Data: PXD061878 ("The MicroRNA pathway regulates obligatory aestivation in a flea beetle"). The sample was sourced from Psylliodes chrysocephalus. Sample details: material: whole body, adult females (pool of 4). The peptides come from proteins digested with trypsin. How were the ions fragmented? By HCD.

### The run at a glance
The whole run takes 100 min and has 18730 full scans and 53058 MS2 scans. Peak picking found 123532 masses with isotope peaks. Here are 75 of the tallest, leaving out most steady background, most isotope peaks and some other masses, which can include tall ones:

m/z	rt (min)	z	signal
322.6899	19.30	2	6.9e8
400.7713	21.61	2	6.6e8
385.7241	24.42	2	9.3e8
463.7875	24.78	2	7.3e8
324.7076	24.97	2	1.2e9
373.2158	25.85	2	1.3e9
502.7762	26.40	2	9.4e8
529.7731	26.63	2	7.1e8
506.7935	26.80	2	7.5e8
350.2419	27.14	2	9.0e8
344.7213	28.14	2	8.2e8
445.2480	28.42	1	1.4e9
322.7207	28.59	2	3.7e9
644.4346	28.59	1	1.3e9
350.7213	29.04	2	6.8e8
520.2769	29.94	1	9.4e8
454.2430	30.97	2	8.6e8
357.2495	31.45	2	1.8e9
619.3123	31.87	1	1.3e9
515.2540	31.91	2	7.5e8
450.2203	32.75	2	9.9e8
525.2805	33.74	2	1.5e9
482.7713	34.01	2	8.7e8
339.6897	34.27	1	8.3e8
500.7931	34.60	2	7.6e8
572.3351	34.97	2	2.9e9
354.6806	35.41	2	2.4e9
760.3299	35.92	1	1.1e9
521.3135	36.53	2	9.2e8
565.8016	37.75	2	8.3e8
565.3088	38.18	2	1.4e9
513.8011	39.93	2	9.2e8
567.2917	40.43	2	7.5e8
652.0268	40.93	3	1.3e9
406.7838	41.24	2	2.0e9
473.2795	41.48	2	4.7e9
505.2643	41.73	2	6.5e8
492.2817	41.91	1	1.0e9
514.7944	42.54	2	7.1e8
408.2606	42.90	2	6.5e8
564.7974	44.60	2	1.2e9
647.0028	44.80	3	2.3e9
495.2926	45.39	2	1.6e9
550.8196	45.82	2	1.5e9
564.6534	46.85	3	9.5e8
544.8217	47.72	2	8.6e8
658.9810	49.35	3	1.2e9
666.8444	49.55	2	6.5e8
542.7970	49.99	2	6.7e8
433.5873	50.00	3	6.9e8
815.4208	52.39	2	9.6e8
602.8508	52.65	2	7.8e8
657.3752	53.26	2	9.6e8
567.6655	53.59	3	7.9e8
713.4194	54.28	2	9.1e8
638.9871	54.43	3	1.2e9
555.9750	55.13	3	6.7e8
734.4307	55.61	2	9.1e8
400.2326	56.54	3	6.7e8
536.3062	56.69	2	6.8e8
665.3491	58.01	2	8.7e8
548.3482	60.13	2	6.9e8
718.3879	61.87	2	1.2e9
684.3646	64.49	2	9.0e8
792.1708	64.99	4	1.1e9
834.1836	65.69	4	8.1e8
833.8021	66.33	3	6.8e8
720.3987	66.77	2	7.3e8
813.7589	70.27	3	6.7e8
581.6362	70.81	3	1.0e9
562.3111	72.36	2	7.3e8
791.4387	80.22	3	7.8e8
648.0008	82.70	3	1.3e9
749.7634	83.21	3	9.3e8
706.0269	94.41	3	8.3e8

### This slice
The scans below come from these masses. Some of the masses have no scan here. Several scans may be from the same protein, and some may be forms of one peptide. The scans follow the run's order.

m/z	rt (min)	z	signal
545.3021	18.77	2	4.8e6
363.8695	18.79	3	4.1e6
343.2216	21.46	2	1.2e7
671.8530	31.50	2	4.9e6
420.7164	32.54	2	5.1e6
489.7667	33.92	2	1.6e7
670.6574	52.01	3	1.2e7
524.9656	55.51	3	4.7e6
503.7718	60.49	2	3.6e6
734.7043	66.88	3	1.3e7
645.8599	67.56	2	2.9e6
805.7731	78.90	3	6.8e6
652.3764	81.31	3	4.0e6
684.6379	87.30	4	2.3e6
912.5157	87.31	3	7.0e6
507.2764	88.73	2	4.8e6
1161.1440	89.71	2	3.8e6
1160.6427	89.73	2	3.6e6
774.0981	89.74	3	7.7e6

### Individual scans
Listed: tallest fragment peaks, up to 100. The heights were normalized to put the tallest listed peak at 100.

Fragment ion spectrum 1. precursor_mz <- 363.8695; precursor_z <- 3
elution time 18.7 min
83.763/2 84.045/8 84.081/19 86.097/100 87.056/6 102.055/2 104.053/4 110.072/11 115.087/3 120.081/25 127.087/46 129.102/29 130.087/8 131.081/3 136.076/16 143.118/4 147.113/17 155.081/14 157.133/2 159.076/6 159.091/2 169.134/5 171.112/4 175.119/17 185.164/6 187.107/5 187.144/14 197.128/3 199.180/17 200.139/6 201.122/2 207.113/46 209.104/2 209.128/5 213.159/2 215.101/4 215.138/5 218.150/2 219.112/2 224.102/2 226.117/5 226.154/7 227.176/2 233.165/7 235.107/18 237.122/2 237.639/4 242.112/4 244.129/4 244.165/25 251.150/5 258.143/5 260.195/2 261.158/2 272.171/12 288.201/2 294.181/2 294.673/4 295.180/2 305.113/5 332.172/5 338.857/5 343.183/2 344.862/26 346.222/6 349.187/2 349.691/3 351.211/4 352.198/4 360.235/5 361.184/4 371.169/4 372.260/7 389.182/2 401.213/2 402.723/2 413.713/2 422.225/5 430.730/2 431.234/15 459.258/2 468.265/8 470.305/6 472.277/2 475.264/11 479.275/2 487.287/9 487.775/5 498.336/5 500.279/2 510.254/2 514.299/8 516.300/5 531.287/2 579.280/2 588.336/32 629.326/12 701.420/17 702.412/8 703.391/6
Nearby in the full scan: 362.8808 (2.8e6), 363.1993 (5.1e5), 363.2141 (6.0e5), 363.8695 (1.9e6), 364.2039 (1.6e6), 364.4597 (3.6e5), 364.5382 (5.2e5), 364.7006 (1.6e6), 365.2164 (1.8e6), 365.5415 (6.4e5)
Suggested sequence: GPSFITDKPK, probability 0.99
Marked peaks: imm(K-NH3) (84.081); imm(L/I) (86.097); imm(F) (120.081); a2 (127.087); y1-H2O (129.102); y1-NH3 (130.087); y1 (147.113); b2 (155.081); b3-H2O (224.102); y2-H2O (226.154); b3 (242.112); y2 (244.165); y5++ (294.673); y9+++ (344.862); y6++ (351.211); a4 (361.184); b4-H2O (371.169); y3 (372.260); b4 (389.182); y8-H2O++ (459.258); y8++ (468.265); y4 (487.287); y5 (588.336); y6 (701.420)

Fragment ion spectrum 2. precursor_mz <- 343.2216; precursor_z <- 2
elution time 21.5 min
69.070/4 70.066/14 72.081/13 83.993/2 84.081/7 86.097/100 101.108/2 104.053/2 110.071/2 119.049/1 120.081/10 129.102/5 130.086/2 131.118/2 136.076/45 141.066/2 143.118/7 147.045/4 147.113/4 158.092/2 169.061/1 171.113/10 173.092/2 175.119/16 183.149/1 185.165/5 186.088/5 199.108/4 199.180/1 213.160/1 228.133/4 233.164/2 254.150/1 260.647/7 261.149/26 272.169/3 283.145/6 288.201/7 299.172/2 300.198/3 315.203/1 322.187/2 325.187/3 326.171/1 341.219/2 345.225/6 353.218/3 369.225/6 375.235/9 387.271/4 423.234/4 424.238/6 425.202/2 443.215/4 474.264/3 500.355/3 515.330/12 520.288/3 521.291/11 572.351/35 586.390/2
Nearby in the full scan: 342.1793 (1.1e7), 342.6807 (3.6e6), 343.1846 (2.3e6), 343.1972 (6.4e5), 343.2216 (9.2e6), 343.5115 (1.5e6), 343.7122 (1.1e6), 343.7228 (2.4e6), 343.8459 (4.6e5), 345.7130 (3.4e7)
Suggested sequence: LGAVLGR, probability 0.65
Marked peaks: imm(V) (72.081); imm(L/I) (86.097); a2 (143.118); y1-NH3 (158.092); b2 (171.113); y1 (175.119); internal VL-CO (185.165); internal VL (213.160); internal GAV (228.133); b4 (341.219); y3 (345.225); y5 (515.330); y6 (572.351)

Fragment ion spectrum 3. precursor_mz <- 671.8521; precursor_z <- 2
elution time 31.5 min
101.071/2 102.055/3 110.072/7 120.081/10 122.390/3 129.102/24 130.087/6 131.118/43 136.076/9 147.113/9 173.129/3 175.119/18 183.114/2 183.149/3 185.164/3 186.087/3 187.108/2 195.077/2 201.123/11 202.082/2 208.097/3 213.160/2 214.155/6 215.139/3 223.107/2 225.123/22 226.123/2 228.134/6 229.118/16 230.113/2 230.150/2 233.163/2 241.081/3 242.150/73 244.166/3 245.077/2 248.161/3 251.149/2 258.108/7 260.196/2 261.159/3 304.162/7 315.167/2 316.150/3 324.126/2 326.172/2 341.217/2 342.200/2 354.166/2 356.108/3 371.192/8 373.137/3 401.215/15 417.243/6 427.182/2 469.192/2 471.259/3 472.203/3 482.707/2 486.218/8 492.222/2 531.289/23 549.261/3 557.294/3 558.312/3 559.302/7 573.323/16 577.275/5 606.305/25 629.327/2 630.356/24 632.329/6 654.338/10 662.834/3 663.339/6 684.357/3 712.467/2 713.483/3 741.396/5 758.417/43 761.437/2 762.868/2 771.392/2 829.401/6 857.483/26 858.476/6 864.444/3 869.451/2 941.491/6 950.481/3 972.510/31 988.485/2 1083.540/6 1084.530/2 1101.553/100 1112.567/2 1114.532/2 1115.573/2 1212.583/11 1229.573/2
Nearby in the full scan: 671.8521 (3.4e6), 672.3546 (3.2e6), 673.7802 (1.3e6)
Suggested sequence: LQEDVQVNLER, probability 0.99
Marked peaks: imm(Q) (101.071); imm(E) (102.055); y1 (175.119); a2 (214.155); b2-NH3 (225.123); internal VQ (228.134); internal QE-CO (230.113); b2 (242.150); internal ED (245.077); internal QE (258.108); y2 (304.162); b3-NH3 (354.166); b3 (371.192); internal QED (373.137); y3 (417.243); b4-NH3 (469.192); internal QEDV (472.203); b4 (486.218); y4 (531.289); y10-H2O++ (606.305); y5 (630.356); prec-NH3++ (663.339); y6 (758.417); y7 (857.483); y8 (972.510); y9-H2O (1083.540); y9-NH3 (1084.530); y9 (1101.553); y10-NH3 (1212.583)

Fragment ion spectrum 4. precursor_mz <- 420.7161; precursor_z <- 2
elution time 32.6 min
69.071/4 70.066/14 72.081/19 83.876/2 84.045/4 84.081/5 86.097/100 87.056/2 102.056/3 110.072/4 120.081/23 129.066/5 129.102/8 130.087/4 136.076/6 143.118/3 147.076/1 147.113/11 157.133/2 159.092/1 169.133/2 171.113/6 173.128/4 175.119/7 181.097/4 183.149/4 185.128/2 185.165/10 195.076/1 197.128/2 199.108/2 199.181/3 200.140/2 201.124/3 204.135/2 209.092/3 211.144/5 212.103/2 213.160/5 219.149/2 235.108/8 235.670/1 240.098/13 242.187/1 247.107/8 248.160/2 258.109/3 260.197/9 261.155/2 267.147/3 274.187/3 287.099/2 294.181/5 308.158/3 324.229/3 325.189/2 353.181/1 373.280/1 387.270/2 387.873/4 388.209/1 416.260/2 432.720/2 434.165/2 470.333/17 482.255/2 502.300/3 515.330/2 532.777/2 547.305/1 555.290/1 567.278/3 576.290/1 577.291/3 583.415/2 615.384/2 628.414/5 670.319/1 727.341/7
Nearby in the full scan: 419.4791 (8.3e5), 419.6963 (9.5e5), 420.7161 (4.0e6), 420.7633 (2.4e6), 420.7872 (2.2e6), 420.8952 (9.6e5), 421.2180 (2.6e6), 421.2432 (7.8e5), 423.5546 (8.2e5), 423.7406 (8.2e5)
Suggested sequence: IGDNFFK, probability 0.98
Marked peaks: imm(K-NH3) (84.081); imm(L/I) (86.097); imm(N) (87.056); imm(F) (120.081); y1-H2O (129.102); y1-NH3 (130.087); a2 (143.118); y1 (147.113); b2 (171.113); internal GDN (287.099); y2 (294.181); internal GDNF (434.165); y4 (555.290); y5 (670.319); y6 (727.341)

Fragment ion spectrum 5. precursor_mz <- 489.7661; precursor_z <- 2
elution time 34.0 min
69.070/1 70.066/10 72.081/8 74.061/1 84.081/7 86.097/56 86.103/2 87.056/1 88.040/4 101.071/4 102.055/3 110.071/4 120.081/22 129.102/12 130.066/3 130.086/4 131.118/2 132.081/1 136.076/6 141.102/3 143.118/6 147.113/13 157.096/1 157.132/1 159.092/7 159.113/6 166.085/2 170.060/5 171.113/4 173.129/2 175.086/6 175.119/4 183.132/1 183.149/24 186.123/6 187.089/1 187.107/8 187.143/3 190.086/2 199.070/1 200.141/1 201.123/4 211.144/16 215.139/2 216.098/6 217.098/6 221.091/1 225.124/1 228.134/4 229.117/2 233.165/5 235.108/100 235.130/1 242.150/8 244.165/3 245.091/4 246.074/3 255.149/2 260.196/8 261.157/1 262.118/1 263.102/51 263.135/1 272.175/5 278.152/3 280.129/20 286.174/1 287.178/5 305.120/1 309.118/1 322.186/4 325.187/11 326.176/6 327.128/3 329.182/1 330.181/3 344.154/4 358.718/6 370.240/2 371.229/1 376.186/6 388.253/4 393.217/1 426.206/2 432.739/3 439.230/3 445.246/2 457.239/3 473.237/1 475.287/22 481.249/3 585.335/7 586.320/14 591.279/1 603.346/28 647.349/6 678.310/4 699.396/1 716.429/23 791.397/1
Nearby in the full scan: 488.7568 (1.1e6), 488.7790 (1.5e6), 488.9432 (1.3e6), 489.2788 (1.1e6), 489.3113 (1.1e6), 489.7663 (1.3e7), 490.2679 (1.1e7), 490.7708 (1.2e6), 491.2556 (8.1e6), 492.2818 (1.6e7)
Suggested sequence: DFIQSQLK, probability 0.99
Marked peaks: imm(K-NH3) (84.081); imm(L/I) (86.097); a1 (88.040); imm(Q) (101.071); imm(F) (120.081); y1-H2O (129.102); y1-NH3 (130.086); y1 (147.113); internal QS (216.098); a2 (235.108); internal IQ (242.150); b2-H2O (245.091); y2 (260.196); b2 (263.102); internal IQS (329.182); internal QSQ (344.154); y6++ (358.718); y3-NH3 (371.229); b3 (376.186); y3 (388.253); internal IQSQ (457.239); y4 (475.287); prec-NH3++ (481.249); y5-H2O (585.335); y5-NH3 (586.320); b5 (591.279); y5 (603.346); y6 (716.429)

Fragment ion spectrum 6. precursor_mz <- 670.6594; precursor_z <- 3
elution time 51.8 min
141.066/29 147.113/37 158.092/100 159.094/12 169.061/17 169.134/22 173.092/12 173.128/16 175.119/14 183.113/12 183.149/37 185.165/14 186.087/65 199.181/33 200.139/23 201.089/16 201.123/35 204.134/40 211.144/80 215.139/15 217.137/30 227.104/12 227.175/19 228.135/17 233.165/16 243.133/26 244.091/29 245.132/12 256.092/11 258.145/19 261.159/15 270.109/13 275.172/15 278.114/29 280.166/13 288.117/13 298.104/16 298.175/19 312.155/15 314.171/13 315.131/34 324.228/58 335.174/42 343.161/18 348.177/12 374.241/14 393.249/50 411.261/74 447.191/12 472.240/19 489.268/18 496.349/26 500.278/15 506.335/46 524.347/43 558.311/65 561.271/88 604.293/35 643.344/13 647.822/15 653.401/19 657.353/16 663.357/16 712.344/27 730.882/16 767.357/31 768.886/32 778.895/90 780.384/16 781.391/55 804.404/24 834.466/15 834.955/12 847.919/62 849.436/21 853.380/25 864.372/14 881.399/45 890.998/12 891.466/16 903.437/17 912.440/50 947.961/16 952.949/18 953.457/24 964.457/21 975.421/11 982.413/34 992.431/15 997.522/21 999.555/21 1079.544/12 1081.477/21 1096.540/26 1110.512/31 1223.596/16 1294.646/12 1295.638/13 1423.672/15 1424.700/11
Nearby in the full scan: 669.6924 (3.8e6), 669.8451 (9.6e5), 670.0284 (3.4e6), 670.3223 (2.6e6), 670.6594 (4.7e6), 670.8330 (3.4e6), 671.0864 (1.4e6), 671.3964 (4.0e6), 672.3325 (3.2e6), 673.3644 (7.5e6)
Suggested sequence: no peptide assigned

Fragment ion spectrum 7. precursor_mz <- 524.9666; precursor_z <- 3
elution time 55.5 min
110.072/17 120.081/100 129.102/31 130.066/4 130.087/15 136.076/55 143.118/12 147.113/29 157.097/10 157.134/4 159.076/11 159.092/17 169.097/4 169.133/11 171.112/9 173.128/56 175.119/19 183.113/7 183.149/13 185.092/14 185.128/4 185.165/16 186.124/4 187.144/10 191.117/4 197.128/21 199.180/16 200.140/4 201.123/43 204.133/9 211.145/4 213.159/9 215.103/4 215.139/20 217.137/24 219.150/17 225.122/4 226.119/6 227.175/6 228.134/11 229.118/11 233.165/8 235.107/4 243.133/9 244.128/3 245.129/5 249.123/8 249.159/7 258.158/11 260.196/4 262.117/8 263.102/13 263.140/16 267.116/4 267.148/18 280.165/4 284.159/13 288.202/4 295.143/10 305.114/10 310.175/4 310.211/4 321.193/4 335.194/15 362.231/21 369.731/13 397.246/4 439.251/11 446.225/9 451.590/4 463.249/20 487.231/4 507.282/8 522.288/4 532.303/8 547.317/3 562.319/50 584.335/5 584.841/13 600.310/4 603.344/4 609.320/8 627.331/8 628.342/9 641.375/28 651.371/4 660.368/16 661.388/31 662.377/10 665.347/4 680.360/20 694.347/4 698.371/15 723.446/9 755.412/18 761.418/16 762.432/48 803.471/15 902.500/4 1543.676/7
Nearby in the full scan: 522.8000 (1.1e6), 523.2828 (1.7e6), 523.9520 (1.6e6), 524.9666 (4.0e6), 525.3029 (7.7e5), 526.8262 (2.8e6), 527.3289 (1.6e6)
Suggested sequence: SPVIETAITVVQSTK, probability 0.99
Marked peaks: y1-H2O (129.102); y1-NH3 (130.087); y1 (147.113); a2 (157.097); y3-H2O++ (159.092); b2 (185.092); b3 (284.159); internal PVI (310.211); y3 (335.194); b4 (397.246); y4-NH3 (446.225); y4 (463.249); y5 (562.319); b6-H2O (609.320); b6 (627.331); y6 (661.388); b7-H2O (680.360); b7 (698.371); y7 (762.432)

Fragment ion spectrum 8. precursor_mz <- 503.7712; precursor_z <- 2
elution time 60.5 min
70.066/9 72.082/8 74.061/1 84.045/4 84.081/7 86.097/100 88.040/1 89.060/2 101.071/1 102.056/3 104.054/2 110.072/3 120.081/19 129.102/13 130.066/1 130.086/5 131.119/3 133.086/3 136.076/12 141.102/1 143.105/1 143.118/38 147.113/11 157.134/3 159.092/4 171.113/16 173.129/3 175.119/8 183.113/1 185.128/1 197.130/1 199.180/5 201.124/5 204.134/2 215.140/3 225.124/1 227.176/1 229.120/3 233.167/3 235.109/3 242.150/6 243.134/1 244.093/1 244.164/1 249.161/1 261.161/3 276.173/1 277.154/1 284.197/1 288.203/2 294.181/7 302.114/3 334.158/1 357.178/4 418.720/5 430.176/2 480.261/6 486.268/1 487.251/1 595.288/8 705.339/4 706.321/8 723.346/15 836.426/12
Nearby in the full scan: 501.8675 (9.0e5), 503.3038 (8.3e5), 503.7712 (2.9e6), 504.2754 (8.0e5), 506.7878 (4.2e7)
Suggested sequence: GLIQDWFK, probability 0.99
Marked peaks: imm(Q-NH3) (84.045); imm(K-NH3) (84.081); imm(L/I) (86.097); imm(D) (88.040); imm(Q) (101.071); imm(F) (120.081); y1-H2O (129.102); y1-NH3 (130.086); a2 (143.118); y1 (147.113); imm(W) (159.092); b2 (171.113); internal LI-CO (199.180); internal LI (227.176); internal IQ (242.150); internal QD (244.093); y2-H2O (276.173); y2-NH3 (277.154); b3 (284.197); y2 (294.181); internal DW (302.114); internal WF (334.158); internal IQD (357.178); y6++ (418.720); y3 (480.261); y4 (595.288); y5-H2O (705.339); y5-NH3 (706.321); y5 (723.346); y6 (836.426)

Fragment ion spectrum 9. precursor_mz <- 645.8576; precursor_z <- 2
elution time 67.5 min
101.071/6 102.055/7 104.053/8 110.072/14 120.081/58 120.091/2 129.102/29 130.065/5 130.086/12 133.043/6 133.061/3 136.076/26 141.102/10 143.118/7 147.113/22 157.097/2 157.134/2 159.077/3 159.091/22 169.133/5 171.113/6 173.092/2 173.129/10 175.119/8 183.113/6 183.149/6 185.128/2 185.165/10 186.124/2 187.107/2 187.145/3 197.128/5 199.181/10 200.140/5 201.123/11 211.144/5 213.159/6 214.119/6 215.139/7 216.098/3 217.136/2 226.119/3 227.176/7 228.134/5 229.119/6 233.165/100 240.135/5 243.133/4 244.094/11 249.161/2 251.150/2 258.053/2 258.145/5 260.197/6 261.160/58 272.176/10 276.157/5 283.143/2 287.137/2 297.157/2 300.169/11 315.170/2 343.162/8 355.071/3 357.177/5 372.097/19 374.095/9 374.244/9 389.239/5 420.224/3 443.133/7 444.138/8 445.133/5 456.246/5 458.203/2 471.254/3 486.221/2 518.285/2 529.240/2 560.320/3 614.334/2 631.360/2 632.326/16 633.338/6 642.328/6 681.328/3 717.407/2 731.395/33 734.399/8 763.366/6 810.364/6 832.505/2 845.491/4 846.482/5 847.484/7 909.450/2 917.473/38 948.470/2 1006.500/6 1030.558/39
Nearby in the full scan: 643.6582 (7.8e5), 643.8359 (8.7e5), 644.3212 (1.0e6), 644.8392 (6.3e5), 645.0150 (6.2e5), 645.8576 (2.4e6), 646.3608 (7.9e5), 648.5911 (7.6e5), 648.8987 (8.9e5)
Suggested sequence: FILWVNELEK, probability 0.99
Marked peaks: imm(E) (102.055); imm(F) (120.081); y1-H2O (129.102); y1-NH3 (130.086); y1 (147.113); imm(W) (159.091); internal VN-CO (186.124); internal IL-CO (199.181); internal VN (214.119); internal EL-CO (215.139); internal NE-CO (216.098); internal IL (227.176); a2 (233.165); internal EL (243.133); internal NE (244.094); y2-H2O (258.145); b2 (261.160); internal LW-CO (272.176); y2 (276.157); internal LW (300.169); internal VNE (343.162); internal NEL (357.177); b3 (374.244); y3 (389.239); internal VNEL (456.246); internal NELE (486.221); y4 (518.285); internal WVNE (529.240); b4 (560.320); y5 (632.326); y6 (731.395); y7 (917.473); y8 (1030.558)

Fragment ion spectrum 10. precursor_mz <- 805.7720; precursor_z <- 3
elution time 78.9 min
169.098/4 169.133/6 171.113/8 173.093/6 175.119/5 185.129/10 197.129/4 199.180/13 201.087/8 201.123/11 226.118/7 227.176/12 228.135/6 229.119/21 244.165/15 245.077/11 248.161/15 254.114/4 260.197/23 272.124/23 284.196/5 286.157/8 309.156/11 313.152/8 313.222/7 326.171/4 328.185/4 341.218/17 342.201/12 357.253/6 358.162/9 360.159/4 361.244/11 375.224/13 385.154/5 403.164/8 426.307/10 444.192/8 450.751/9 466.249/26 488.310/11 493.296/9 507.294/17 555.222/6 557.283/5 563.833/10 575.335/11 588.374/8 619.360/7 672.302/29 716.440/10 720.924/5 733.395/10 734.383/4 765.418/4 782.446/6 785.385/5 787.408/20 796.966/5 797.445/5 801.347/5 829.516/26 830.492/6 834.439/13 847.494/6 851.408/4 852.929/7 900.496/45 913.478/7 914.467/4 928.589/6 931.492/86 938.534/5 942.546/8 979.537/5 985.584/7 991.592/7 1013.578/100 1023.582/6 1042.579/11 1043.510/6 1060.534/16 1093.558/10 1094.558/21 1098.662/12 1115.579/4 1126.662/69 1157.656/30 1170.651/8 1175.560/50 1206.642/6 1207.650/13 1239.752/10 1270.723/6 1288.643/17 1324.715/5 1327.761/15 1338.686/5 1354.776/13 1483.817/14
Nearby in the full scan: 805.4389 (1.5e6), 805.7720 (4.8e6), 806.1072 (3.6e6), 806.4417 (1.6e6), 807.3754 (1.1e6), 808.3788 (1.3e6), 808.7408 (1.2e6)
Suggested sequence: ALFSRPDLLLLDEPTNMLDIK with an M+1 precursor, probability 0.99
Marked peaks: b2 (185.129); internal LL-CO (199.180); internal DL-CO (201.123); internal LL (227.176); internal DL (229.119); internal DE (245.077); y2 (260.197); internal PTN (313.152); internal PDL (326.171); b6-NH3++ (328.185); internal DLL (342.201); internal LDE (358.162); internal MLD (360.159); y3 (375.224); internal PTNM (444.192); b8++ (450.751); y8++ (466.249); y4 (488.310); b9++ (507.294); b10++ (563.833); b5 (575.335); internal PTNMLD (672.302); y6 (733.395); b7 (787.408); y7 (834.439); b8 (900.496); y8-H2O (913.478); y8-NH3 (914.467); y8 (931.492); a9 (985.584); b9 (1013.578); y9-NH3 (1043.510); y9 (1060.534); a10 (1098.662); b10 (1126.662); y10 (1175.560); prec++ (1207.650); b11 (1239.752); y11 (1288.643); b12 (1354.776); b13 (1483.817)

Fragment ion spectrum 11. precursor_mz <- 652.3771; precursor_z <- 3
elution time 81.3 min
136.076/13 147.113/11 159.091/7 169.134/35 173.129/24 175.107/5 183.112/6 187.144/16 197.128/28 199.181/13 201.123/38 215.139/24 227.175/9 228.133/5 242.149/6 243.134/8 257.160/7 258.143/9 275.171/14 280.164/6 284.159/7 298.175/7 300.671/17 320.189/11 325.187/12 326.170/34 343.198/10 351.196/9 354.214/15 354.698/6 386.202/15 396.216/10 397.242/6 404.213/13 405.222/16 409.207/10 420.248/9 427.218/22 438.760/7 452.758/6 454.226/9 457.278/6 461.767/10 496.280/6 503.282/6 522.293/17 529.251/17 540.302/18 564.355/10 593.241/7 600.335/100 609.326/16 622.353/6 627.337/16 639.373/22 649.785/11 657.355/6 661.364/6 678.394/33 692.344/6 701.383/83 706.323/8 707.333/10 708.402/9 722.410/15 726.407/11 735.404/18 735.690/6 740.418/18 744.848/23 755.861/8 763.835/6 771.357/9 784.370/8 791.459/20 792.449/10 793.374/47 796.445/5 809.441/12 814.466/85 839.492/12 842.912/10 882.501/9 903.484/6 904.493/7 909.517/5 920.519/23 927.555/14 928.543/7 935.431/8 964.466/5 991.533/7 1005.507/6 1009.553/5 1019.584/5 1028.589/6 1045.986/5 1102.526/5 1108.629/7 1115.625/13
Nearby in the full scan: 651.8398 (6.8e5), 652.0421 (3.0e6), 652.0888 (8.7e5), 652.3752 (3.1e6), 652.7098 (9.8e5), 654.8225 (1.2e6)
Suggested sequence: ISPVETIVSTIITPVEQK with an M+1 precursor, probability 0.99
Marked peaks: y1 (147.113); a2 (173.129); b2-H2O (183.112); b2 (201.123); y2-H2O (257.160); y2-NH3 (258.143); y2 (275.171); b3-H2O (280.164); internal SPV (284.159); b3 (298.175); y5++ (300.671); internal PVE (326.170); y6++ (351.196); y3-H2O (386.202); b4 (397.242); y3 (404.213); internal PVET (427.218); internal PVEQ (454.226); y4 (503.282); internal PVETI (540.302); y5 (600.335); b6-H2O (609.326); b6 (627.337); internal PVETIV (639.373); y6 (701.383); b7-H2O (722.410); b7 (740.418); y7 (814.466); b8 (839.492); y8 (927.555); b10-H2O (1009.553); y9 (1028.589); y10 (1115.625)

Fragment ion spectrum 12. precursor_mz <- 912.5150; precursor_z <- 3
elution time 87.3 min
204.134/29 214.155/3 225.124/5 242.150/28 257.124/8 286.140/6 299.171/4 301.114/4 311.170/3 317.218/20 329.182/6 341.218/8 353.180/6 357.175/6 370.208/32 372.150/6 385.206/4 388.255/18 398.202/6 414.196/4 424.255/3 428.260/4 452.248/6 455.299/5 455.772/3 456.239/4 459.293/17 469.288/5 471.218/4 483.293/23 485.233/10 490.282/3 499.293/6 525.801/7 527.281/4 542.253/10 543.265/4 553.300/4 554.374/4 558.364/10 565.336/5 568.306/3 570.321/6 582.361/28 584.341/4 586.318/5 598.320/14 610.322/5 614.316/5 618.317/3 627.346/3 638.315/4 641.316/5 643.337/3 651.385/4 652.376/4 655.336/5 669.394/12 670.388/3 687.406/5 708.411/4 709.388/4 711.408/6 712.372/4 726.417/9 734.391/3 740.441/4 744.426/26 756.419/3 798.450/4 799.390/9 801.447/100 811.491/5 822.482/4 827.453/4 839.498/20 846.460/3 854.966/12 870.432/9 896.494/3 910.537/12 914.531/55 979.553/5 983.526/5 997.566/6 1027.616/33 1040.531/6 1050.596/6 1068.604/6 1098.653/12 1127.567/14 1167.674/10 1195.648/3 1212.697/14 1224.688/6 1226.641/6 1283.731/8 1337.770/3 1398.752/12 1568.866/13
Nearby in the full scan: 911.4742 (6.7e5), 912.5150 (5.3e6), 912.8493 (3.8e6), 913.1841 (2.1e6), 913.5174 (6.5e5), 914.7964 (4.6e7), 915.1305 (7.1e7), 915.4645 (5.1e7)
Suggested sequence: LQQLVSGIASAVGLDANALLGGEVAALGK, probability 0.99
Marked peaks: y2 (204.134); a2 (214.155); b2-NH3 (225.124); b2 (242.150); internal QQ (257.124); internal GLD (286.140); internal NAL (299.171); internal DAN (301.114); y3 (317.218); internal SGIA (329.182); internal QLV (341.218); b3-NH3 (353.180); internal GLDA (357.175); b3 (370.208); internal DANA (372.150); internal VGLD (385.206); y4 (388.255); internal LDAN (414.196); a4 (455.299); y5 (459.293); b4 (483.293); y6 (558.364); b5-NH3 (565.336); b5 (582.361); b6-H2O (651.385); b6 (669.394); y7 (687.406); b7-H2O (708.411); b7-NH3 (709.388); b7 (726.417); y8 (744.426); y16++ (756.419); y9 (801.447); b8 (839.498); b9 (910.537); y10 (914.531); b10-H2O (979.553); b10 (997.566); y11 (1027.616); b11-H2O (1050.596); b11 (1068.604); y12 (1098.653); b12 (1167.674); y13 (1212.697); b13 (1224.688); y14 (1283.731); b14 (1337.770); y15 (1398.752); y17 (1568.866)

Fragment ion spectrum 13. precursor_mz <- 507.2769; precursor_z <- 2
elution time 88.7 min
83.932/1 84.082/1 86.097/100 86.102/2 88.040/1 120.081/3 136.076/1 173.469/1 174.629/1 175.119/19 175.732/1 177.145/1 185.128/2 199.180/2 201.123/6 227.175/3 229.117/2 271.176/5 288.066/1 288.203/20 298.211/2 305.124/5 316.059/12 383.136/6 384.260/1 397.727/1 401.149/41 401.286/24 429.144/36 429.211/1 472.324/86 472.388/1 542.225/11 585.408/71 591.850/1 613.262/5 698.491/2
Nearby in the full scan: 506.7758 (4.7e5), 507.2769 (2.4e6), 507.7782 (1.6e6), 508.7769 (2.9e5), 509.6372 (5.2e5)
Suggested sequence: C(pyrocam)GDILALLR, probability 0.70
Marked peaks: imm(L/I) (86.097); imm(D) (88.040); y1 (175.119); internal LA (185.128); internal IL-CO (199.180); internal DI-CO (201.123); internal IL (227.175); internal DI (229.117); y2-NH3 (271.176); a3 (288.066); y2 (288.203); internal ILA (298.211); b3 (316.059); y3-NH3 (384.260); a4 (401.149); y3 (401.286); b4 (429.144); y4 (472.324); b5 (542.225); y5 (585.408); b6 (613.262); y6 (698.491)

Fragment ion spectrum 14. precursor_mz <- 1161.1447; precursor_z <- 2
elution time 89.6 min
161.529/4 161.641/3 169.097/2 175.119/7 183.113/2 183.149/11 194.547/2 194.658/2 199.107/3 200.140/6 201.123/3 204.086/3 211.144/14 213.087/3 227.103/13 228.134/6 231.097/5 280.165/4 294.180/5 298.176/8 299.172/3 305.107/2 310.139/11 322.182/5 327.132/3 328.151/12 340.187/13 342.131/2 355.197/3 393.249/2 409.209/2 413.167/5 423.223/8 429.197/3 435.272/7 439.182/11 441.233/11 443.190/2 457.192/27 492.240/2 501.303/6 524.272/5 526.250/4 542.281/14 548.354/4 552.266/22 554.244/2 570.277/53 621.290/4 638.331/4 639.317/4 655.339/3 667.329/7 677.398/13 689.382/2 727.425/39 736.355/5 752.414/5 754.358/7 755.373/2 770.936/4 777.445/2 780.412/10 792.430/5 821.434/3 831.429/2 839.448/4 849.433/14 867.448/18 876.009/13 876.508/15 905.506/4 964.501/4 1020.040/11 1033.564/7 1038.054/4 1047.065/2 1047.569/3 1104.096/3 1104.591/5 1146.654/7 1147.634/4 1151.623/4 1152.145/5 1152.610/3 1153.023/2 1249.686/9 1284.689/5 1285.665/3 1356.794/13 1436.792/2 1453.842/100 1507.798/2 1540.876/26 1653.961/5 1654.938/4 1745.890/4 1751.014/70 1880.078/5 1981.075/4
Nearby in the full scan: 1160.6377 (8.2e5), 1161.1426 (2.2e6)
Suggested sequence: LPETEPLSPPILQLDEILFR with an M+1 precursor, probability 0.99
Marked peaks: y1 (175.119); internal LS-H2O (183.113); a2 (183.149); internal PE-CO (199.107); internal LS (201.123); b2 (211.144); internal ET-H2O (213.087); internal PE (227.103); internal ET (231.097); internal PLS-H2O (280.165); internal PLS (298.176); internal PET-H2O (310.139); y2 (322.182); internal PET (328.151); b3 (340.187); b4-H2O (423.223); y3 (435.272); b4 (441.233); internal PETE (457.192); a5 (542.281); y4 (548.354); b5-H2O (552.266); internal PETEP (554.244); b5 (570.277); b6 (667.329); y5 (677.398); y12++ (727.425); a7 (752.414); y13++ (770.936); b7 (780.412); y6 (792.430); a8 (839.448); b8-H2O (849.433); b8 (867.448); y15++ (876.009); y15++ isotope (876.508); y7 (905.506); b9 (964.501); y8 (1033.564); y18-NH3++ (1047.065); y18-NH3++ isotope (1047.569); y19++ (1104.096); y19++ isotope (1104.591); y9 (1146.654); prec-NH3++ (1152.145); y11 (1356.794); y12 (1453.842); y13 (1540.876); y14 (1653.961); y15 (1751.014)

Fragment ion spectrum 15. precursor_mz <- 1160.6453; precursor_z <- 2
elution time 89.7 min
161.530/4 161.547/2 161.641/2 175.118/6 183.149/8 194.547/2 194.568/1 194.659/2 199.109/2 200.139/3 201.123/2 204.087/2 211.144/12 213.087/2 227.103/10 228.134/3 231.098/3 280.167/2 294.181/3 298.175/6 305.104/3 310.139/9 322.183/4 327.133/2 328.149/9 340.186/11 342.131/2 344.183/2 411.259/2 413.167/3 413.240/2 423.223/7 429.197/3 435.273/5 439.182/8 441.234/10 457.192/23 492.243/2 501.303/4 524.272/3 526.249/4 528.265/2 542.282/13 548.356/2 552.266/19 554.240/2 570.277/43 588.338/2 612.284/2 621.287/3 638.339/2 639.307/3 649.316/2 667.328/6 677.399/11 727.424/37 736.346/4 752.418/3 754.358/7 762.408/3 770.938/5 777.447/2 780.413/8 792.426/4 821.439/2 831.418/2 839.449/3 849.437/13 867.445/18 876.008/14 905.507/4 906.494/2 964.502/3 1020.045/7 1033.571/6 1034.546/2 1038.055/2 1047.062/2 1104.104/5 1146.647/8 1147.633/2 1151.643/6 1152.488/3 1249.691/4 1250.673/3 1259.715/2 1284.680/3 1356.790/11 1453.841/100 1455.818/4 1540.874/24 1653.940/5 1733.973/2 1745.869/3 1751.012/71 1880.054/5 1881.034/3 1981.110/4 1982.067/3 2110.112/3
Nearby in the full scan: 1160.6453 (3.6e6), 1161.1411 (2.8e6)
Suggested sequence: LPETEPLSPPILQLDEILFR, probability 0.99
Marked peaks: y1 (175.118); a2 (183.149); internal PE-CO (199.109); internal LS (201.123); b2 (211.144); internal ET-H2O (213.087); internal PE (227.103); internal ET (231.098); internal PLS-H2O (280.167); internal PLS (298.175); internal PET-H2O (310.139); y2 (322.183); internal PET (328.149); b3 (340.186); a4 (413.240); b4-H2O (423.223); y3 (435.273); b4 (441.234); internal PETE (457.192); a5 (542.282); y4 (548.356); b5-H2O (552.266); b5 (570.277); b6-H2O (649.316); b6 (667.328); y5 (677.399); y12++ (727.424); a7 (752.418); b7-H2O (762.408); y13++ (770.938); b7 (780.413); y6 (792.426); a8 (839.449); b8-H2O (849.437); b8 (867.445); y15++ (876.008); y7 (905.507); b9 (964.502); y8 (1033.571); y18-NH3++ (1047.062); y19++ (1104.104); y9 (1146.647); prec-H2O++ (1151.643); y11 (1356.790); y12 (1453.841); y13 (1540.874); y14 (1653.940); y15-NH3 (1733.973); y15 (1751.012); y16 (1880.054); y17 (1981.110); b18-NH3 (1982.067)

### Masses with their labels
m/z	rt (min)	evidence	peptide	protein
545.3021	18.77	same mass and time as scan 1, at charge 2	GPSFITDKPK	Tetraspanin (A0A9P0GJ77)
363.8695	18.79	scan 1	GPSFITDKPK	Tetraspanin (A0A9P0GJ77)
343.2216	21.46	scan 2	LGAVLGR (uncertain)	KASH domain-containing protein (A0A9P0D983), if the peptide is right
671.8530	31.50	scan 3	LQEDVQVNLER	KASH domain-containing protein (A0A9P0D983)
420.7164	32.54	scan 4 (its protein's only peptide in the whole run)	IGDNFFK	Adapter molecule Crk (A0A9P0CMD5) (rests on one peptide)
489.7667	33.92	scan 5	DFIQSQLK	Tetraspanin (A0A9P0GJ77)
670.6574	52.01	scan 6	no label	-
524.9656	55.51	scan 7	SPVIETAITVVQSTK	KASH domain-containing protein (A0A9P0D983)
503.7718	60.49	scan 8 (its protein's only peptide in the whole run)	GLIQDWFK	Uncharacterized protein (A0A9P0CIH3) (rests on one peptide)
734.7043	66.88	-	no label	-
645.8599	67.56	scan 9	FILWVNELEK	KASH domain-containing protein (A0A9P0D983)
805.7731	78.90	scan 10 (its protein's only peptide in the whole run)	ALFSRPDLLLLDEPTNMLDIK with an M+1 precursor	ATP-binding cassette sub-family F member 3 (A0A9P0GGI9) (rests on one peptide)
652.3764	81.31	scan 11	ISPVETIVSTIITPVEQK with an M+1 precursor	KASH domain-containing protein (A0A9P0D983)
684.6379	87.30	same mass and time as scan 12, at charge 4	LQQLVSGIASAVGLDANALLGGEVAALGK	KASH domain-containing protein (A0A9P0D983)
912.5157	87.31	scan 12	LQQLVSGIASAVGLDANALLGGEVAALGK	KASH domain-containing protein (A0A9P0D983)
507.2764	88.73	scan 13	C(pyrocam)GDILALLR (uncertain)	KASH domain-containing protein (A0A9P0D983), if the peptide is right
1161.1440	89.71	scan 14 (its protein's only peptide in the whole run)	LPETEPLSPPILQLDEILFR with an M+1 precursor	ATP-binding cassette sub-family F member 3 (A0A9P0GGI9) (rests on one peptide)
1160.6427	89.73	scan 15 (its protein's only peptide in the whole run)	LPETEPLSPPILQLDEILFR	ATP-binding cassette sub-family F member 3 (A0A9P0GGI9) (rests on one peptide)
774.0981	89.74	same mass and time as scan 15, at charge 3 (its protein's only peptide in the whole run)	LPETEPLSPPILQLDEILFR	ATP-binding cassette sub-family F member 3 (A0A9P0GGI9) (rests on one peptide)

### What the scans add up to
- Scans 1 and 5: 2 peptides of Tetraspanin (PSYICH_LOCUS15351, A0A9P0GJ77). These scans cover residues 143-150 and 156-165 of its 231 residues.
- Scans 3, 7, 9, 11 and 12: 5 peptides of KASH domain-containing protein (PSYICH_LOCUS12718, A0A9P0D983). These scans cover residues 13463-13480, 13890-13904, 15436-15446, 15928-15956 and 16413-16422 of its 17371 residues. Scans 2 and 13 may belong here too.
- Scans 10, 14 and 15: 2 peptides of ATP-binding cassette sub-family F member 3 (PSYICH_LOCUS12089, A0A9P0GGI9). These scans cover residues 341-361 and 480-499 of its 709 residues.